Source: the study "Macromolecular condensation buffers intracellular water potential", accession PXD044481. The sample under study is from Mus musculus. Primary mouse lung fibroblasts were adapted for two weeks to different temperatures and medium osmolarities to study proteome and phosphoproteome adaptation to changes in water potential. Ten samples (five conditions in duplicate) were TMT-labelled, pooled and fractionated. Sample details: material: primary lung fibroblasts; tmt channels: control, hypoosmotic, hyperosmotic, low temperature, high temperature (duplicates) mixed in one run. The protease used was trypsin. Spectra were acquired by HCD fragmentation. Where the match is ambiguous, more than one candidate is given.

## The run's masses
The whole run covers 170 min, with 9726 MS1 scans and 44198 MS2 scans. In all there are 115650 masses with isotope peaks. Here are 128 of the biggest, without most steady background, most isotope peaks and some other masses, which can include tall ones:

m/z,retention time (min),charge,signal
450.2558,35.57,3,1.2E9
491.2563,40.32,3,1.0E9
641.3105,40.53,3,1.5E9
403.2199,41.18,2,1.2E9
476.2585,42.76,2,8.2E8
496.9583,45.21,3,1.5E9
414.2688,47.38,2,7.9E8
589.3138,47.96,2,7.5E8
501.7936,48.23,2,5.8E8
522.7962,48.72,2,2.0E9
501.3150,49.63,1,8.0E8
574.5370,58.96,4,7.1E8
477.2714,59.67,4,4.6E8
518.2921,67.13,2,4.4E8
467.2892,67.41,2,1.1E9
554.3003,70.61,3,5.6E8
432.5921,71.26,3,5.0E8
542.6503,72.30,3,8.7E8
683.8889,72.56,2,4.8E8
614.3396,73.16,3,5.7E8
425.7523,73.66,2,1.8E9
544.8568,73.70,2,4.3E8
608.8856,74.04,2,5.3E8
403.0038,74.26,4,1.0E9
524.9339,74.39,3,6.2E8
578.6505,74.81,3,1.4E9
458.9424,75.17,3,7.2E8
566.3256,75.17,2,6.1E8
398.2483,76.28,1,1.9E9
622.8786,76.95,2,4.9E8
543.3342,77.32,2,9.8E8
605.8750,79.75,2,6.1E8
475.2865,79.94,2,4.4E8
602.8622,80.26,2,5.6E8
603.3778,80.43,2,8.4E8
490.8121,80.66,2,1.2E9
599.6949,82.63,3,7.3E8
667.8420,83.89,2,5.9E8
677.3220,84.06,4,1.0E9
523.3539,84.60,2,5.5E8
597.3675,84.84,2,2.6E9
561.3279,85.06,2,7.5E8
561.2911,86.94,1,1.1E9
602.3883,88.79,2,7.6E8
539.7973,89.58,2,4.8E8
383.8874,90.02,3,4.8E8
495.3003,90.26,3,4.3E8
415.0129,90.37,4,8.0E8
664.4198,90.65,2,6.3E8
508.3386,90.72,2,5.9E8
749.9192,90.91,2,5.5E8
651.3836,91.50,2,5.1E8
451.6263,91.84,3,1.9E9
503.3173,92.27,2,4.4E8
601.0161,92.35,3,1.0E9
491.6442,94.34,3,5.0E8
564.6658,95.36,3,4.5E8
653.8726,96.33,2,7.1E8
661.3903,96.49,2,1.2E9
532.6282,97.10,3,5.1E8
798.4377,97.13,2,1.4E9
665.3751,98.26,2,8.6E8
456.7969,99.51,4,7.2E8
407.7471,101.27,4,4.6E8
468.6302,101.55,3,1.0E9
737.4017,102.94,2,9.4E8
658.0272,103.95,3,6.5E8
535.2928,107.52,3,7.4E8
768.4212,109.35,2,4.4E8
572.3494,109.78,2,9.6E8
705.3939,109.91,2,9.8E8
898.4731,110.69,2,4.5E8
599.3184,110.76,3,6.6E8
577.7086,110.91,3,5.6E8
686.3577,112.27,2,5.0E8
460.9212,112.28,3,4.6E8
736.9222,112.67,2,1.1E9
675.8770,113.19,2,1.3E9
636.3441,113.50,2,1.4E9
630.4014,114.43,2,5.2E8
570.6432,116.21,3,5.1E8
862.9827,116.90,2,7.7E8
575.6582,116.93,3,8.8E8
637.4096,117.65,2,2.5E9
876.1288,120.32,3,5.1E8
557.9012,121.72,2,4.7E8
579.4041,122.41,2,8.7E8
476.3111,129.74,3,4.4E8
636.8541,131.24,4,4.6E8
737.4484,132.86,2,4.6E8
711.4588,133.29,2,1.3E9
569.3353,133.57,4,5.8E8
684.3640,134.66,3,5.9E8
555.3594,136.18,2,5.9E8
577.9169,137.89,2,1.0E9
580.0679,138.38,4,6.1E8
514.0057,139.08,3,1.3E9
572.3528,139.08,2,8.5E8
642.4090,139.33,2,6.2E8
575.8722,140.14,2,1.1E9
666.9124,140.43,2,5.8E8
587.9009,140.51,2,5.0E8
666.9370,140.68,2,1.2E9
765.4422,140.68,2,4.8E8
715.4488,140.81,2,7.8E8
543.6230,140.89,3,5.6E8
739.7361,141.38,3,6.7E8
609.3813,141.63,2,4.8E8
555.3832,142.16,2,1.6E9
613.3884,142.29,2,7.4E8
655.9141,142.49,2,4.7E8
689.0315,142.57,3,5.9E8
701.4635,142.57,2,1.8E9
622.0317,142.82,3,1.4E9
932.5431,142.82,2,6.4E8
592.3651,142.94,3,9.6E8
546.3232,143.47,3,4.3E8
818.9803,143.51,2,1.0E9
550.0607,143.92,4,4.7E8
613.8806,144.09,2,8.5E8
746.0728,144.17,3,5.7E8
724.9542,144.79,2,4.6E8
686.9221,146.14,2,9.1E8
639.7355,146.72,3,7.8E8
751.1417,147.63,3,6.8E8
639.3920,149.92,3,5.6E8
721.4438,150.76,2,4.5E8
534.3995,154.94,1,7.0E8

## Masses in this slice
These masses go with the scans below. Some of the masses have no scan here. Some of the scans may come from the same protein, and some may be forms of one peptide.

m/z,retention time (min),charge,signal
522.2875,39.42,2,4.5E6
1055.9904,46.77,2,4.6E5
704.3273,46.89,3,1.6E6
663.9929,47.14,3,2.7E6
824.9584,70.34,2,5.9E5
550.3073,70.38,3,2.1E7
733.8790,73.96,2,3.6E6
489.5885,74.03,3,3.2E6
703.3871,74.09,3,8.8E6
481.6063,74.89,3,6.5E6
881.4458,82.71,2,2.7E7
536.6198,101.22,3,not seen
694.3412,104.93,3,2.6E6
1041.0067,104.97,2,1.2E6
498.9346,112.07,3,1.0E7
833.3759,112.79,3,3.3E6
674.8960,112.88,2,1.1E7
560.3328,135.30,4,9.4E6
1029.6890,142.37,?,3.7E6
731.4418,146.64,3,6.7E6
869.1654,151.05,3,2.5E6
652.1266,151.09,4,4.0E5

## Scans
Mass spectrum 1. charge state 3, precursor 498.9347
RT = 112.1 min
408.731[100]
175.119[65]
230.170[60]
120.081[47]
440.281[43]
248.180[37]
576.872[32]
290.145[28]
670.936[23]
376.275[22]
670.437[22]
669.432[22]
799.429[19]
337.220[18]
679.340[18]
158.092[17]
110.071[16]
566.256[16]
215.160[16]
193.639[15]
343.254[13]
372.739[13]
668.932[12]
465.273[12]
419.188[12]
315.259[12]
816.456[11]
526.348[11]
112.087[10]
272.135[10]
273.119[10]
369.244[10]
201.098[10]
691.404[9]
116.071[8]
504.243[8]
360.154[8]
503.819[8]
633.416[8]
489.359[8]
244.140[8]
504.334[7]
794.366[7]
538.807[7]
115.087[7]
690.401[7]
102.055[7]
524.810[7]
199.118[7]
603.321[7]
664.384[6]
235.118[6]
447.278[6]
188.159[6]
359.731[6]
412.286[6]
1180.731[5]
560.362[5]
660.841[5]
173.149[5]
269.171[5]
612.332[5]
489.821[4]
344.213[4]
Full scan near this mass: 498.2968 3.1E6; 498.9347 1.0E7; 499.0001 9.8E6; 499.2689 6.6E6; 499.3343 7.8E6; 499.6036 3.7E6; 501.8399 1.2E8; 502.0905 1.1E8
Peak labels:
175.119: y1 +R
290.145: y2 +N[+0.9840]
419.188: y3 +E
566.256: y4 +F
679.340: y5 +L
794.366: y6 +D
193.639: b1^2 +[+229.1629]-R
816.456: b5
408.731: b5^2
465.273: b6^2 +L
538.807: b7^2 +F
660.841: b9^2 +EN[+0.9840]
158.092: y1-17
272.135: y2-18
273.119: y2-17
440.281: b2-17
269.171: b3-17^2
799.429: b5-17
360.154: internal PFD
102.055: Imm-E
112.087: Imm-R-17
120.081: Imm-F
230.170: tag ion
Possible sequences:
- [+229.1629]-RAPFDLFEN[+0.9840]R (0.99)
Protein: Heat shock protein HSP 90-alpha (Hsp90aa1, P07901)

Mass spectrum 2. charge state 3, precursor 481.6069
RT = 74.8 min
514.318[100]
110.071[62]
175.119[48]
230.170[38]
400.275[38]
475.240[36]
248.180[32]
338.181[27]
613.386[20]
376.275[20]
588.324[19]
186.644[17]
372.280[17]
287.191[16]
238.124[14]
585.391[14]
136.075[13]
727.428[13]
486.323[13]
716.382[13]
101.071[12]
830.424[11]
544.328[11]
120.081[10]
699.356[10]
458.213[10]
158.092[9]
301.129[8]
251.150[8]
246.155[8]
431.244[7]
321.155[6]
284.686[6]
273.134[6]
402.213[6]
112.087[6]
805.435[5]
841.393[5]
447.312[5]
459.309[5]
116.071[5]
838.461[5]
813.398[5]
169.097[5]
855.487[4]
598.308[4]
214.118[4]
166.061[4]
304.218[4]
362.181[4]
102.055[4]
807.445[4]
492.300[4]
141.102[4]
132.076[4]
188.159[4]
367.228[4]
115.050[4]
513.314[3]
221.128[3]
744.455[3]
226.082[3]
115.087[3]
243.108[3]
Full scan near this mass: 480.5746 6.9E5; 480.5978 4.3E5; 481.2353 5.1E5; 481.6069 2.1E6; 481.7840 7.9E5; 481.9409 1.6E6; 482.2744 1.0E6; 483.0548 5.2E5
Peak labels:
175.119: y1 +R
338.181: y2 +Y
475.240: y3 +H
238.124: y3^2
588.324: y4 +L
716.382: y5 +Q
830.424: y6 +N
287.191: b1 +[+229.1629]-G
400.275: b2 +I
514.318: b3 +N
613.386: b4 +V
727.428: b5 +N
855.487: b6 +Q
158.092: y1-17
321.155: y2-17
458.213: y3-17
699.356: y5-17
813.398: y6-17
838.461: b6-17
372.280: a2
486.323: a3
585.391: a4
214.118: internal NV
243.108: internal NQ
251.150: internal LH
273.134: internal HY-28
301.129: internal HY
101.071: Imm-Q
110.071: Imm-H
112.087: Imm-R-17
136.075: Imm-Y
230.170: tag ion
Possible sequences:
- [+229.1629]-GINVNQLHYR (0.99)
Protein: Inositol polyphosphate 5-phosphatase OCRL (Ocrl, Q6NVF0)

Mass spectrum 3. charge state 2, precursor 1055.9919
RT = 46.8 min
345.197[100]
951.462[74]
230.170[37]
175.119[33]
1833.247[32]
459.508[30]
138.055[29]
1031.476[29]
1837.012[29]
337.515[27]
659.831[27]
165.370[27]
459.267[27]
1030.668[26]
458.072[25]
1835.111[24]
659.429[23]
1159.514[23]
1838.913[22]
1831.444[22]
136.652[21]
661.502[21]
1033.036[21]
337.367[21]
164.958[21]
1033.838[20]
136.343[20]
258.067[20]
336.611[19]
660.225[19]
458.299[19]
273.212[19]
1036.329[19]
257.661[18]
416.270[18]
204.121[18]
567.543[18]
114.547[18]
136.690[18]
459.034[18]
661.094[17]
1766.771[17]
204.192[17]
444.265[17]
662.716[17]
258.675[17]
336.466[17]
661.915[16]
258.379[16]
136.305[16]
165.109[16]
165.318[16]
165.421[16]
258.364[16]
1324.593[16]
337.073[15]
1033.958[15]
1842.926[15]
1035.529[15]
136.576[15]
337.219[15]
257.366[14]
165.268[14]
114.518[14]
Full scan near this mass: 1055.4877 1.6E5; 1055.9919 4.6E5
Peak labels:
175.119: y1 +R
951.462: y10
1324.593: y15
345.197: b1 +[+229.1629]-D
444.265: b2 +V
1159.514: b11
416.270: a2
230.170: tag ion
Possible sequences:
- [+229.1629]-DVGGNNGGSGN[+0.9840]GGGAAFSQTR picked at isotope +1 (0.55)
Protein: Transcription factor Sp1 (Sp1, O89090), if the peptide is right

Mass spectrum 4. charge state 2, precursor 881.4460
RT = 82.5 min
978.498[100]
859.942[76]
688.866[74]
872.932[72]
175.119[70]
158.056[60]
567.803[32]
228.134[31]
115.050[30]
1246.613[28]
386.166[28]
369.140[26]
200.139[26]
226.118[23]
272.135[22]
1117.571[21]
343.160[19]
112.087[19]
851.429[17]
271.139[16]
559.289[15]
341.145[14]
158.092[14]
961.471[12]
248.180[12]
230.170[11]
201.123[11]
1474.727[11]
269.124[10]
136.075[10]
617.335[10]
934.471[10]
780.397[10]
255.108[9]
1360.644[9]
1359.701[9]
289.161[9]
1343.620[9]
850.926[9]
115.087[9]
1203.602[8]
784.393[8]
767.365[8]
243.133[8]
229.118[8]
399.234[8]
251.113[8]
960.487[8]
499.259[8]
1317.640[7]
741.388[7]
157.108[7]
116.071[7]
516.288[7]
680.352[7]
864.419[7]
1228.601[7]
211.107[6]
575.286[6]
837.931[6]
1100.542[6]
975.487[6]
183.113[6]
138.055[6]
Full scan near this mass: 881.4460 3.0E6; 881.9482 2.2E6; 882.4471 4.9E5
Peak labels:
175.119: y1 +R
289.161: y2 +N
516.288: y4 +LN
1317.640: y10
961.471: b7
1117.571: b8 +R
559.289: b8^2
1246.613: b9 +E
1359.701: b10 +L
680.352: b10^2
157.108: y1-18
158.092: y1-17
272.135: y2-17
499.259: y4-17
780.397: b6-18
1100.542: b8-17
1228.601: b9-18
872.932: prec-17^2
112.087: Imm-R-17
136.075: Imm-Y
Possible sequences:
- [+229.1629]-GSASHEYRELNNR (0.75)
Protein: Interleukin-18 receptor 1 (Il18r1, Q61098), if the peptide is right

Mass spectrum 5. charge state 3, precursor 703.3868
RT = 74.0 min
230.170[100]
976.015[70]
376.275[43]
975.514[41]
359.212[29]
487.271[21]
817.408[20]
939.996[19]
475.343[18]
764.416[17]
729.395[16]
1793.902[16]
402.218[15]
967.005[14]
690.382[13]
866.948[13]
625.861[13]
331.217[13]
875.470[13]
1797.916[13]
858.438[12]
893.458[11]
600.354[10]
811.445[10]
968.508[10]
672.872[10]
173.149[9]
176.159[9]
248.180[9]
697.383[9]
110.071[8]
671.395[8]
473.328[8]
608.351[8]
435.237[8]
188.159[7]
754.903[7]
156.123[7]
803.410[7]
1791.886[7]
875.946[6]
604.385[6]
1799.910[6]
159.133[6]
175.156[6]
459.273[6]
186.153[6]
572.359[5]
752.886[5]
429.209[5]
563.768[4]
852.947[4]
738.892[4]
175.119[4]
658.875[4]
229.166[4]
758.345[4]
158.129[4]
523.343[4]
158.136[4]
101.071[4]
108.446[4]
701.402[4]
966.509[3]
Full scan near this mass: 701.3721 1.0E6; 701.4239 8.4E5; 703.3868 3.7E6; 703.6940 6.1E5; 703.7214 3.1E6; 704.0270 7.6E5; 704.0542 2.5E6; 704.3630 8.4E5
Peak labels:
376.275: y1 +K[+229.1629]
475.343: y2 +V
604.385: y3 +E
764.416: y4 +C[+57.0215]
893.458: y5 +E
625.861: y6^2 +K[+229.1629]
690.382: y7^2 +E
754.903: y8^2 +E
811.445: y9^2 +L
875.470: y10^2 +Q
359.212: b1 +[+229.1629]-E
487.271: b2 +Q
600.354: b3 +L
729.395: b4 +E
858.438: b5 +E
608.351: b6^2 +K[+229.1629]
672.872: b7^2 +E
752.886: b8^2 +C[+57.0215]
817.408: b9^2 +E
866.948: b10^2 +V
331.217: a1
459.273: a2
572.359: a3
701.402: a4
697.383: prec-18^3
101.071: Imm-Q
230.170: tag ion
Possible sequences:
- [+229.1629]-EQLEEK[+229.1629]EC[+57.0215]EVK[+229.1629] (0.99)
Protein: Liprin-beta-1 (Ppfibp1, Q8C8U0)

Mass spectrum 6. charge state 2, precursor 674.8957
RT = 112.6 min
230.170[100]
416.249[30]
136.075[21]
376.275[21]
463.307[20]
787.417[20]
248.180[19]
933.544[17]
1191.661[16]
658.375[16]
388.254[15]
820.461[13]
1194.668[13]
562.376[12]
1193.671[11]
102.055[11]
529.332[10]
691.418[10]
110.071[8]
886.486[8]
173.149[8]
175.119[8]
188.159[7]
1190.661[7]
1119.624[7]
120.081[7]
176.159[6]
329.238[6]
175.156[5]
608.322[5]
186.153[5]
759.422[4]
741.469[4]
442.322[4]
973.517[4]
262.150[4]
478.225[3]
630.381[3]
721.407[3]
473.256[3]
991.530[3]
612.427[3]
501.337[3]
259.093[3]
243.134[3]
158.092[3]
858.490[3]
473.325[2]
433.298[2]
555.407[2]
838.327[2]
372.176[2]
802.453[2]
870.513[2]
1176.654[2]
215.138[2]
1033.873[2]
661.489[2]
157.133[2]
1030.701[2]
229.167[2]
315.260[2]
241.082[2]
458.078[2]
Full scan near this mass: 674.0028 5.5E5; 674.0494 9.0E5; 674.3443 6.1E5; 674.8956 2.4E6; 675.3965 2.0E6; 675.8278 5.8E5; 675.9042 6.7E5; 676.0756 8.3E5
Peak labels:
376.275: y1 +K[+229.1629]
463.307: y2 +S
562.376: y3 +V
691.418: y4 +E
820.461: y5 +E
933.544: y6 +L
416.249: b1 +[+229.1629]-W
529.332: b2 +L
658.375: b3 +E
787.417: b4 +E
886.486: b5 +V
973.517: b6 +S
802.453: y5-18
388.254: a1
501.337: a2
630.381: a3
759.422: a4
858.490: a5
372.176: internal LEE
102.055: Imm-E
230.170: tag ion
Possible sequences:
- [+229.1629]-WLEEVSK[+229.1629] (0.99)
Protein: Protein numb homolog (Numb, Q9QZS3)

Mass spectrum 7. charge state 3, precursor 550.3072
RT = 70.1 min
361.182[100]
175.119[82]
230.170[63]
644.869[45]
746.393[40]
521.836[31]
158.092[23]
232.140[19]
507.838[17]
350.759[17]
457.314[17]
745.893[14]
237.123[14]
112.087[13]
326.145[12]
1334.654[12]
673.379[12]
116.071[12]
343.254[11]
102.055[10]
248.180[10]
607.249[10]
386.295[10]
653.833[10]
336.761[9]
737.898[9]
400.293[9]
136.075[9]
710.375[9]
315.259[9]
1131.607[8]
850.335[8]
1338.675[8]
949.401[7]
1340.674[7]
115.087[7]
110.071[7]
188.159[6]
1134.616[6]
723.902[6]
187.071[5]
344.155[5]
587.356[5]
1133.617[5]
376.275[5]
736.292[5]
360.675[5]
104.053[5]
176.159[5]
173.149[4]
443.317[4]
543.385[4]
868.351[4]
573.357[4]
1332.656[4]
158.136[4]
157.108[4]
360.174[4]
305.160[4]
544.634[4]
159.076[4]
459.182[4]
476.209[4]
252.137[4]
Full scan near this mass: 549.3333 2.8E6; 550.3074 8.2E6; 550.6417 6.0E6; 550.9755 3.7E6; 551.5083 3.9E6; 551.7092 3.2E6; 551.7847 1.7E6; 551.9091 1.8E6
Peak labels:
175.119: y1 +R
361.182: y3 +GE
476.209: y4 +D
607.249: y5 +M
736.292: y6 +E
850.335: y7 +N
949.401: y8 +V
653.833: y9^2 +K[+229.1629]
343.254: b1 +[+229.1629]-L
350.759: b2^2 +K[+229.1629]
400.293: b3^2 +V
457.314: b4^2 +N
521.836: b5^2 +E
587.356: b6^2 +M
644.869: b7^2 +D
673.379: b8^2 +G
737.898: b9^2 +E
157.108: y1-18
158.092: y1-17
344.155: y3-17
459.182: y4-17
315.259: a1
544.634: prec-17^3
159.076: internal GE-28
187.071: internal GE
102.055: Imm-E
104.053: Imm-M
112.087: Imm-R-17
230.170: tag ion
Possible sequences:
- [+229.1629]-LK[+229.1629]VNEMDGER (0.99)
Protein: Liprin-beta-1 (Ppfibp1, Q8C8U0)

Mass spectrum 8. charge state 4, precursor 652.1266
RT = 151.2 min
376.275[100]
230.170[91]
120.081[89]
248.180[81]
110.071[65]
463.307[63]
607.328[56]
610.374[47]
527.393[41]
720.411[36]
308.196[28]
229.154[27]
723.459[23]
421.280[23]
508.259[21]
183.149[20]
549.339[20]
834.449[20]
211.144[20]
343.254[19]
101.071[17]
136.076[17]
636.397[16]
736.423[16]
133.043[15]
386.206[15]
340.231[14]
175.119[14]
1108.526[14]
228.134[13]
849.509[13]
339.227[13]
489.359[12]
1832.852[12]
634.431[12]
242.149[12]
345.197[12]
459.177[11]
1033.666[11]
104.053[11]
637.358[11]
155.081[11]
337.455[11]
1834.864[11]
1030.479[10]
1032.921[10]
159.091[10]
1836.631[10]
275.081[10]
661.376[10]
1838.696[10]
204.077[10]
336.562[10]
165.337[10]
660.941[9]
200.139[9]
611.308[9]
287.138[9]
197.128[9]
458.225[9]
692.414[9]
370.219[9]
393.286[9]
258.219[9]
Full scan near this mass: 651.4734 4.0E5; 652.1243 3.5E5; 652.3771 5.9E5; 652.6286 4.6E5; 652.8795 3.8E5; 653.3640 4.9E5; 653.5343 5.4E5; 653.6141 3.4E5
Peak labels:
376.275: y1 +K[+229.1629]
463.307: y2 +S
610.374: y3 +F
723.459: y4 +L
636.397: y9^2
345.197: b1 +[+229.1629]-D
508.259: b2 +Y
607.328: b3 +V
720.411: b4 +L
834.449: b5 +N
1108.526: b7 +C[+57.0215]N
692.414: a4
308.196: internal LPP
421.280: internal ILPP
549.339: internal PPLLQ
101.071: Imm-Q
120.081: Imm-F
133.043: Imm-C(cam)
136.076: Imm-Y
230.170: tag ion
Possible sequences:
- [+229.1629]-DYVLNC[+57.0215]NILPPLLQLFSK[+229.1629] (0.99)
Protein: Importin subunit alpha-5 (Kpna1, Q60960)

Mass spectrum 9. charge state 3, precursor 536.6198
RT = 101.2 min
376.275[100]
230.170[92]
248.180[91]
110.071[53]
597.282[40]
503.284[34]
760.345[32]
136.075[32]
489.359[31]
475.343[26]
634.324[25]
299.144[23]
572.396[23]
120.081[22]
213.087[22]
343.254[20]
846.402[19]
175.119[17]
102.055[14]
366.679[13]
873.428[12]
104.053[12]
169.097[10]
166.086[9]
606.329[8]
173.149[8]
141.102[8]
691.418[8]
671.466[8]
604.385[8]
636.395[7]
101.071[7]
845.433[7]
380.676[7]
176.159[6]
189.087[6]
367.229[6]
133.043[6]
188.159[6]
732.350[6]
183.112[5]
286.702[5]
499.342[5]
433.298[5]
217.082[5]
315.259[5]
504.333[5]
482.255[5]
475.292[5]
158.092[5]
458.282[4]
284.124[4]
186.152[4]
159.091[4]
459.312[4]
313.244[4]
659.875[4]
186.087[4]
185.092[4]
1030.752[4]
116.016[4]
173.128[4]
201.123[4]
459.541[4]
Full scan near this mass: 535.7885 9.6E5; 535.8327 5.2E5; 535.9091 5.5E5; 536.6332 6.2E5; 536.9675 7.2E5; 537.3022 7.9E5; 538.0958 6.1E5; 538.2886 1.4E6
Peak labels:
376.275: y1 +K[+229.1629]
475.343: y2 +V
604.385: y3 +E
691.418: y4 +S
343.254: b1 +[+229.1629]-L
503.284: b2 +C[+57.0215]
634.324: b3 +M
846.402: b5 +PD
315.259: a1
475.292: a2
606.329: a3
284.124: internal PDA
102.055: Imm-E
104.053: Imm-M
133.043: Imm-C(cam)
230.170: tag ion
Possible sequences:
- [+229.1629]-LC[+57.0215]MPDASEVK[+229.1629] (0.99)
Protein: Inositol polyphosphate 5-phosphatase OCRL (Ocrl, Q6NVF0)
Likely interfering peptide: [+229.1629]-HDDYLVM[+15.9949]LK[+229.1629] (3+, m/z 536.63): b2 482.255, y2 489.359, b3 597.282, y3 636.395, b4 760.345, b5 873.428

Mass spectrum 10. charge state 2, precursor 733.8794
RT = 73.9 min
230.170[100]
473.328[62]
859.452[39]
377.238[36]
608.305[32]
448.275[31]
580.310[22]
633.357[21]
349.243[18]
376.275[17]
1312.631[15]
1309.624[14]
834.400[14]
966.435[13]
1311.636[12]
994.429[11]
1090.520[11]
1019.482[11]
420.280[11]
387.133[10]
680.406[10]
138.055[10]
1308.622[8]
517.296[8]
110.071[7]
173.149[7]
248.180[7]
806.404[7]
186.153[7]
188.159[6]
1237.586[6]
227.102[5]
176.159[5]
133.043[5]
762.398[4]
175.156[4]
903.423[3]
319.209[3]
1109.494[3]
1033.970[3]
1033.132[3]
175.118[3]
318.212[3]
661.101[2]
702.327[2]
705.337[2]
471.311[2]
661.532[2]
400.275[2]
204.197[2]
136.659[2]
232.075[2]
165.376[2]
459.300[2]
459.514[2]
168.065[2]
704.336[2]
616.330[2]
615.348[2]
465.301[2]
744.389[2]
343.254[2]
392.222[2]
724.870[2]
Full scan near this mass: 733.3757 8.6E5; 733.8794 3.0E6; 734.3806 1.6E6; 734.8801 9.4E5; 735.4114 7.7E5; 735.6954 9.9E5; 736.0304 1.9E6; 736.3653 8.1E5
Peak labels:
376.275: y1 +K[+229.1629]
473.328: y2 +P
633.357: y3 +C[+57.0215]
762.398: y4 +E
859.452: y5 +P
1019.482: y6 +C[+57.0215]
1090.520: y7 +A
377.238: b1 +[+229.1629]-F
448.275: b2 +A
608.305: b3 +C[+57.0215]
834.400: b5 +PE
994.429: b6 +C[+57.0215]
615.348: y3-18
616.330: y3-17
744.389: y4-18
349.243: a1
420.280: a2
580.310: a3
806.404: a5
966.435: a6
724.870: prec-18^2
227.102: internal PE
232.075: internal AC[+57.0215]
387.133: internal C[+57.0215]PE
133.043: Imm-C(cam)
230.170: tag ion
Possible sequences:
- [+229.1629]-FAC[+57.0215]PEC[+57.0215]PK[+229.1629] (0.99)
Protein: Transcription factor Sp1 (Sp1, O89090)

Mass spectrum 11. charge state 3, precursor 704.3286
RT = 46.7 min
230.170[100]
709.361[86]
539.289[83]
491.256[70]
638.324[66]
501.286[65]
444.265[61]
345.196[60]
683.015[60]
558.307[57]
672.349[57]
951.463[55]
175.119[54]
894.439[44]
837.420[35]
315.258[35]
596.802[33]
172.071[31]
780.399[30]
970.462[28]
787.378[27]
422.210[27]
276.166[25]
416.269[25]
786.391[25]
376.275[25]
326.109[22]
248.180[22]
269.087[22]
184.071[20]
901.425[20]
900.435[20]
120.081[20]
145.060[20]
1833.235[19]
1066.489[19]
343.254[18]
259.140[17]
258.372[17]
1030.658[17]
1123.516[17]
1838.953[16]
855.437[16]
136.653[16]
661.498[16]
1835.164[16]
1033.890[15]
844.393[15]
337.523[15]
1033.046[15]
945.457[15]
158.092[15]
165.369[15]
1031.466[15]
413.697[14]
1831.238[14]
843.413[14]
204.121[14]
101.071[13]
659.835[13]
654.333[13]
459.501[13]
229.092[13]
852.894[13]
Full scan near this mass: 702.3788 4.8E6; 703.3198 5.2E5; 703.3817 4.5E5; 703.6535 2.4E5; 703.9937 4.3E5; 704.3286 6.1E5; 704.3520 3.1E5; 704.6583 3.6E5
Peak labels:
175.119: y1 +R
276.166: y2 +T
491.256: y4 +SQ
638.324: y5 +F
709.361: y6 +A
780.399: y7 +A
837.420: y8 +G
894.439: y9 +G
951.463: y10 +G
1066.489: y11 +N[+0.9840]
1123.516: y12 +G
345.196: b1 +[+229.1629]-D
444.265: b2 +V
501.286: b3 +G
558.307: b4 +G
672.349: b5 +N
786.391: b6 +N
843.413: b7 +G
900.435: b8 +G
158.092: y1-17
259.140: y2-17
416.269: a2
145.060: internal GS
172.071: internal GN
229.092: internal NN
101.071: Imm-Q
120.081: Imm-F
230.170: tag ion
Possible sequences:
- [+229.1629]-DVGGNNGGSGN[+0.9840]GGGAAFSQTR picked at isotope +1 (0.90)
Protein: Transcription factor Sp1 (Sp1, O89090)

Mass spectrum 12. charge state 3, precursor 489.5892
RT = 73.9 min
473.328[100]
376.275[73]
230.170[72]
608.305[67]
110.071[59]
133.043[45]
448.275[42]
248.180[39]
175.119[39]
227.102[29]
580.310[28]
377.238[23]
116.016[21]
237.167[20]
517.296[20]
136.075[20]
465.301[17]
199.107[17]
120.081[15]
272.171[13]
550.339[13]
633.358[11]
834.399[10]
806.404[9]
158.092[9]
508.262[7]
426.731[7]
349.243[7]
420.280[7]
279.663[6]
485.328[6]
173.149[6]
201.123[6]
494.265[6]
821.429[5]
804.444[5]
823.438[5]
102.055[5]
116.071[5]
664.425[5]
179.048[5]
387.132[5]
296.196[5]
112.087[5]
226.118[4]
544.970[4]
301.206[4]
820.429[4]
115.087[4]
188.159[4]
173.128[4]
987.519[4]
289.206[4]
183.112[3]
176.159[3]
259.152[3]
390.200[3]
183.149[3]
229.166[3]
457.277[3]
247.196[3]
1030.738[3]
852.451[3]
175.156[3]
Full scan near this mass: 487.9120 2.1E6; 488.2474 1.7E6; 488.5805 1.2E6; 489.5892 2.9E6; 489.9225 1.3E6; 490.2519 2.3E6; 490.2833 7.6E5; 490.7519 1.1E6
The same neutral mass as scan 10, at another charge and at about the same time. Recurring here: that scan's b1, b2, b3, b5, y1, y2 and y3.
Peak labels:
376.275: y1 +K[+229.1629]
473.328: y2 +P
237.167: y2^2
633.358: y3 +C[+57.0215]
377.238: b1 +[+229.1629]-F
448.275: b2 +A
608.305: b3 +C[+57.0215]
834.399: b5 +PE
349.243: a1
420.280: a2
580.310: a3
806.404: a5
199.107: internal PE-28
227.102: internal PE
387.132: internal C[+57.0215]PE
102.055: Imm-E
120.081: Imm-F
133.043: Imm-C(cam)
230.170: tag ion
Possible sequences:
- [+229.1629]-FAC[+57.0215]PEC[+57.0215]PK[+229.1629] (0.99)
Protein: Transcription factor Sp1 (Sp1, O89090)

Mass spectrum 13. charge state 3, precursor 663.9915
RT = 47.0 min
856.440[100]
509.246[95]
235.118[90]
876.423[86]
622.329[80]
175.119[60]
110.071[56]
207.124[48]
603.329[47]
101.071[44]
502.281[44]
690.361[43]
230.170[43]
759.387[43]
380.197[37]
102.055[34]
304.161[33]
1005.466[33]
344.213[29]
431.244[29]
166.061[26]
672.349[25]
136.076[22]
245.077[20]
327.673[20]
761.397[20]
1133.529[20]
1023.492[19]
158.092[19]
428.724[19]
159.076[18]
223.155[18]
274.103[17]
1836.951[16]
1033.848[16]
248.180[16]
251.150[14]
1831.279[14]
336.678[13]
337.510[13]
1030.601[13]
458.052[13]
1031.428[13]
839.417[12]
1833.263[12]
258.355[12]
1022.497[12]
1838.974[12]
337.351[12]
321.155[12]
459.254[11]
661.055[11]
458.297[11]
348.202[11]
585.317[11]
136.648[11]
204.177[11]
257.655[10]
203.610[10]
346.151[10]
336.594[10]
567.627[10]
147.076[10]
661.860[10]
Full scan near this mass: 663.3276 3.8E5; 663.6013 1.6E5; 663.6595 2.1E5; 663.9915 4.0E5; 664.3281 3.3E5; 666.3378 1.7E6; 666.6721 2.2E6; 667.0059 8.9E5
Peak labels: none
Possible sequences: no peptide assigned

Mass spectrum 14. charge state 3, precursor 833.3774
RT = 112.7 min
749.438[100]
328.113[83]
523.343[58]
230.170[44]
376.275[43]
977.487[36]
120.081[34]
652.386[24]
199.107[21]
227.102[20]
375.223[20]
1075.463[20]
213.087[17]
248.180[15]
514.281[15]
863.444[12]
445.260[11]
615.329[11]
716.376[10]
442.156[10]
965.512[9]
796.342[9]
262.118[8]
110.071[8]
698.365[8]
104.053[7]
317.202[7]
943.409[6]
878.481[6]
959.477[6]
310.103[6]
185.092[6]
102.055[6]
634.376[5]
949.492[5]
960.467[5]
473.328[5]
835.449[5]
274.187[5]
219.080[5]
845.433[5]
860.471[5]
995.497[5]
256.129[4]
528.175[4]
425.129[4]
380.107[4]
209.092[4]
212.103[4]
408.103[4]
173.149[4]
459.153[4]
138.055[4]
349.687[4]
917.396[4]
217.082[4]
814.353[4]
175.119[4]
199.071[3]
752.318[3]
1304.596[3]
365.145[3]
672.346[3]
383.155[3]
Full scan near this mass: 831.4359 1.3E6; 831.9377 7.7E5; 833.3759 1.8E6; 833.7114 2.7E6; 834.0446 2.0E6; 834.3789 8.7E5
Peak labels:
376.275: y1 +K[+229.1629]
523.343: y2 +F
652.386: y3 +E
749.438: y4 +P
375.223: y4^2
878.481: y5 +E
965.512: y6 +S
317.202: b1 +[+229.1629]-S
445.260: b2 +Q
814.353: b5 +S[+79.9663]TT
1075.463: b7 +FN
634.376: y3-18
860.471: y5-18
514.281: b3-98
615.329: b4-98
716.376: b5-98
796.342: b5-18
863.444: b6-98
943.409: b6-18
977.487: b7-98
1304.596: b10-98
185.092: internal PD-28
199.071: internal SE-18
199.107: internal EP-28
209.092: internal EP-18
212.103: internal NP
213.087: internal PD
217.082: internal SE
219.080: internal MS
227.102: internal EP
262.118: internal FN
328.113: internal PDD
442.156: internal NPDD
459.153: internal PDDM
102.055: Imm-E
104.053: Imm-M
120.081: Imm-F
230.170: tag ion
Possible sequences:
- [+229.1629]-SQS[+79.9663]TTFNPDDMSEPEFK[+229.1629] (0.95)
Protein: Liprin-beta-1 (Ppfibp1, Q8C8U0)

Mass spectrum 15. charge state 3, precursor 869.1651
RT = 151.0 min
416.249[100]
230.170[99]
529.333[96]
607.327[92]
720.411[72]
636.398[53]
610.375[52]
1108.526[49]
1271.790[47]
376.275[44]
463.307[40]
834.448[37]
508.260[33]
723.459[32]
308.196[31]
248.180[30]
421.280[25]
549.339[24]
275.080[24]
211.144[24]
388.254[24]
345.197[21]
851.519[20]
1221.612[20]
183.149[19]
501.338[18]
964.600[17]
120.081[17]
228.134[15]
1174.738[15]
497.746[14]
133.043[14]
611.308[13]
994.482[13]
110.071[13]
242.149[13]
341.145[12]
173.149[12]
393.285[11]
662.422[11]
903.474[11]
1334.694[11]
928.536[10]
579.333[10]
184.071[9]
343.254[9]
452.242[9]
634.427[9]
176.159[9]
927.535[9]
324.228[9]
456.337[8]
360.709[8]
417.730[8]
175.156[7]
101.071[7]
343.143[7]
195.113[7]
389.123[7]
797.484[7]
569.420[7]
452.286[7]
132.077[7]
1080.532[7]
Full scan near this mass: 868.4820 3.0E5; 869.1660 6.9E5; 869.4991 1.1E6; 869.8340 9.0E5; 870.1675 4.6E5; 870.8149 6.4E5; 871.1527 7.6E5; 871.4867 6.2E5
The same neutral mass as scan 8, at another charge and at about the same time. Recurring here: that scan's b4, b5, b7, y1, y2, y3, y4 and y9^2.
Peak labels:
376.275: y1 +K[+229.1629]
463.307: y2 +S
610.375: y3 +F
723.459: y4 +L
851.519: y5 +Q
964.600: y6 +L
1174.738: y8 +PL
1271.790: y9 +P
636.398: y9^2
345.197: b1 +[+229.1629]-D
508.260: b2 +Y
607.327: b3 +V
720.411: b4 +L
834.448: b5 +N
994.482: b6 +C[+57.0215]
1108.526: b7 +N
1221.612: b8 +I
1334.694: b9 +L
579.333: a3
1080.532: a7
183.149: internal LP-28
195.113: internal PP
211.144: internal LP
228.134: internal LN
242.149: internal LQ
275.080: internal NC[+57.0215]
308.196: internal LPP
324.228: internal ILP
389.123: internal NC[+57.0215]N
421.280: internal ILPP
452.286: internal PLLQ
549.339: internal PPLLQ
662.422: internal PPLLQL
101.071: Imm-Q
120.081: Imm-F
133.043: Imm-C(cam)
230.170: tag ion
Possible sequences:
- [+229.1629]-DYVLNC[+57.0215]NILPPLLQLFSK[+229.1629] (0.99)
Protein: Importin subunit alpha-5 (Kpna1, Q60960)

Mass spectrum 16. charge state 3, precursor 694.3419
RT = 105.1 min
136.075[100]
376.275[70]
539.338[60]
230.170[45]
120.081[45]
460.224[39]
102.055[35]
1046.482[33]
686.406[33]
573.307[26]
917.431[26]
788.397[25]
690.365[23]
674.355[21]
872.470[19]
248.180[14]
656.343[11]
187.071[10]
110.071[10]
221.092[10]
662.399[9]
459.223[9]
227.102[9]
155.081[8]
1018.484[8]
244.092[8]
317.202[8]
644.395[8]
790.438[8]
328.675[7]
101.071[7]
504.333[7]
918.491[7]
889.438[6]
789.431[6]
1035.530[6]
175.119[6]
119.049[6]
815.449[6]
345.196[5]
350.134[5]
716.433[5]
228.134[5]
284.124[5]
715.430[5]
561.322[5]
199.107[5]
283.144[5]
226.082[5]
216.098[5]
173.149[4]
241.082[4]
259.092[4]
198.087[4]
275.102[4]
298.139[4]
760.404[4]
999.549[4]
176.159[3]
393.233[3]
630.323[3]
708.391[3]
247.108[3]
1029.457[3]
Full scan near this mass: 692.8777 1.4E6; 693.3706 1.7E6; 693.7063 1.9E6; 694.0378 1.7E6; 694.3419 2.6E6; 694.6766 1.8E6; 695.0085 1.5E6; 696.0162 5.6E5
Peak labels:
376.275: y1 +K[+229.1629]
539.338: y2 +Y
686.406: y3 +F
815.449: y4 +E
872.470: y5 +G
1035.530: y6 +Y
345.196: b1 +[+229.1629]-D
460.224: b2 +D
573.307: b3 +I
674.355: b4 +T
788.397: b5 +N
1046.482: b7 +EE
656.343: b4-18
1029.457: b7-17
317.202: a1
760.404: a5
1018.484: a7
187.071: internal GE
198.087: internal TN-18
216.098: internal TN
221.092: internal YG
226.082: internal NE-18
241.082: internal EE-18
244.092: internal NE
259.092: internal EE
350.134: internal EYG
102.055: Imm-E
120.081: Imm-F
136.075: Imm-Y
230.170: tag ion
Possible sequences:
- [+229.1629]-DDITNEEYGEFYK[+229.1629] (0.99)
Protein: Heat shock protein HSP 90-alpha (Hsp90aa1, P07901)

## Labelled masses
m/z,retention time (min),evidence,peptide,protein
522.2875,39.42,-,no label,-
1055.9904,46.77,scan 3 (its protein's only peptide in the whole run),[+229.1629]-DVGGNNGGSGN[+0.9840]GGGAAFSQTR picked at isotope +1 (uncertain),"Sp1, if the peptide is right (rests on one peptide)"
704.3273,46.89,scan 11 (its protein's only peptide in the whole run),[+229.1629]-DVGGNNGGSGN[+0.9840]GGGAAFSQTR picked at isotope +1,Sp1 (rests on one peptide)
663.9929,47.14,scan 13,no label,-
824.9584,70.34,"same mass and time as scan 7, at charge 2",[+229.1629]-LK[+229.1629]VNEMDGER,Ppfibp1
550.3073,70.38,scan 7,[+229.1629]-LK[+229.1629]VNEMDGER,Ppfibp1
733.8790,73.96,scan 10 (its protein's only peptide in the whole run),[+229.1629]-FAC[+57.0215]PEC[+57.0215]PK[+229.1629],Sp1 (rests on one peptide)
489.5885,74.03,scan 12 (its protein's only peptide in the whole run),[+229.1629]-FAC[+57.0215]PEC[+57.0215]PK[+229.1629],Sp1 (rests on one peptide)
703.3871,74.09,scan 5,[+229.1629]-EQLEEK[+229.1629]EC[+57.0215]EVK[+229.1629],Ppfibp1
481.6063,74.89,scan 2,[+229.1629]-GINVNQLHYR,Ocrl
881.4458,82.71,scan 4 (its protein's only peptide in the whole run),[+229.1629]-GSASHEYRELNNR (uncertain),"Il18r1, if the peptide is right (rests on one peptide)"
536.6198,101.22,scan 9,[+229.1629]-LC[+57.0215]MPDASEVK[+229.1629],Ocrl
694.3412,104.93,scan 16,[+229.1629]-DDITNEEYGEFYK[+229.1629],Hsp90aa1
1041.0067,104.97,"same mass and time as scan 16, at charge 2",[+229.1629]-DDITNEEYGEFYK[+229.1629],Hsp90aa1
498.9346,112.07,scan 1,[+229.1629]-RAPFDLFEN[+0.9840]R,Hsp90aa1
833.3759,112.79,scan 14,[+229.1629]-SQS[+79.9663]TTFNPDDMSEPEFK[+229.1629],Ppfibp1
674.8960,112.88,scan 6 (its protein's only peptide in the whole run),[+229.1629]-WLEEVSK[+229.1629],Numb (rests on one peptide)
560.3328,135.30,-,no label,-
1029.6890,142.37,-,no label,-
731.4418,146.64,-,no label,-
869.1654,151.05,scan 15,[+229.1629]-DYVLNC[+57.0215]NILPPLLQLFSK[+229.1629],Kpna1
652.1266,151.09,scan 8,[+229.1629]-DYVLNC[+57.0215]NILPPLLQLFSK[+229.1629],Kpna1

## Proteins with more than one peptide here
- Scans 1 and 16: 2 peptides of Heat shock protein HSP 90-alpha (Hsp90aa1, P07901). These scans cover residues 303-315 and 347-356 of its 733 residues.
- Scans 2 and 9: 2 peptides of Inositol polyphosphate 5-phosphatase OCRL (Ocrl, Q6NVF0). These scans cover residues 426-435 and 504-513 of its 900 residues.
- Scans 5, 7 and 14: 3 peptides of Liprin-beta-1 (Ppfibp1, Q8C8U0). These scans cover residues 212-221, 240-250 and 558-574 of its 969 residues.
- Scans 10, 11 and 12: 2 peptides of Transcription factor Sp1 (Sp1, O89090). These scans cover residues 20-40 and 687-694 of its 784 residues. Scan 3 may belong here too.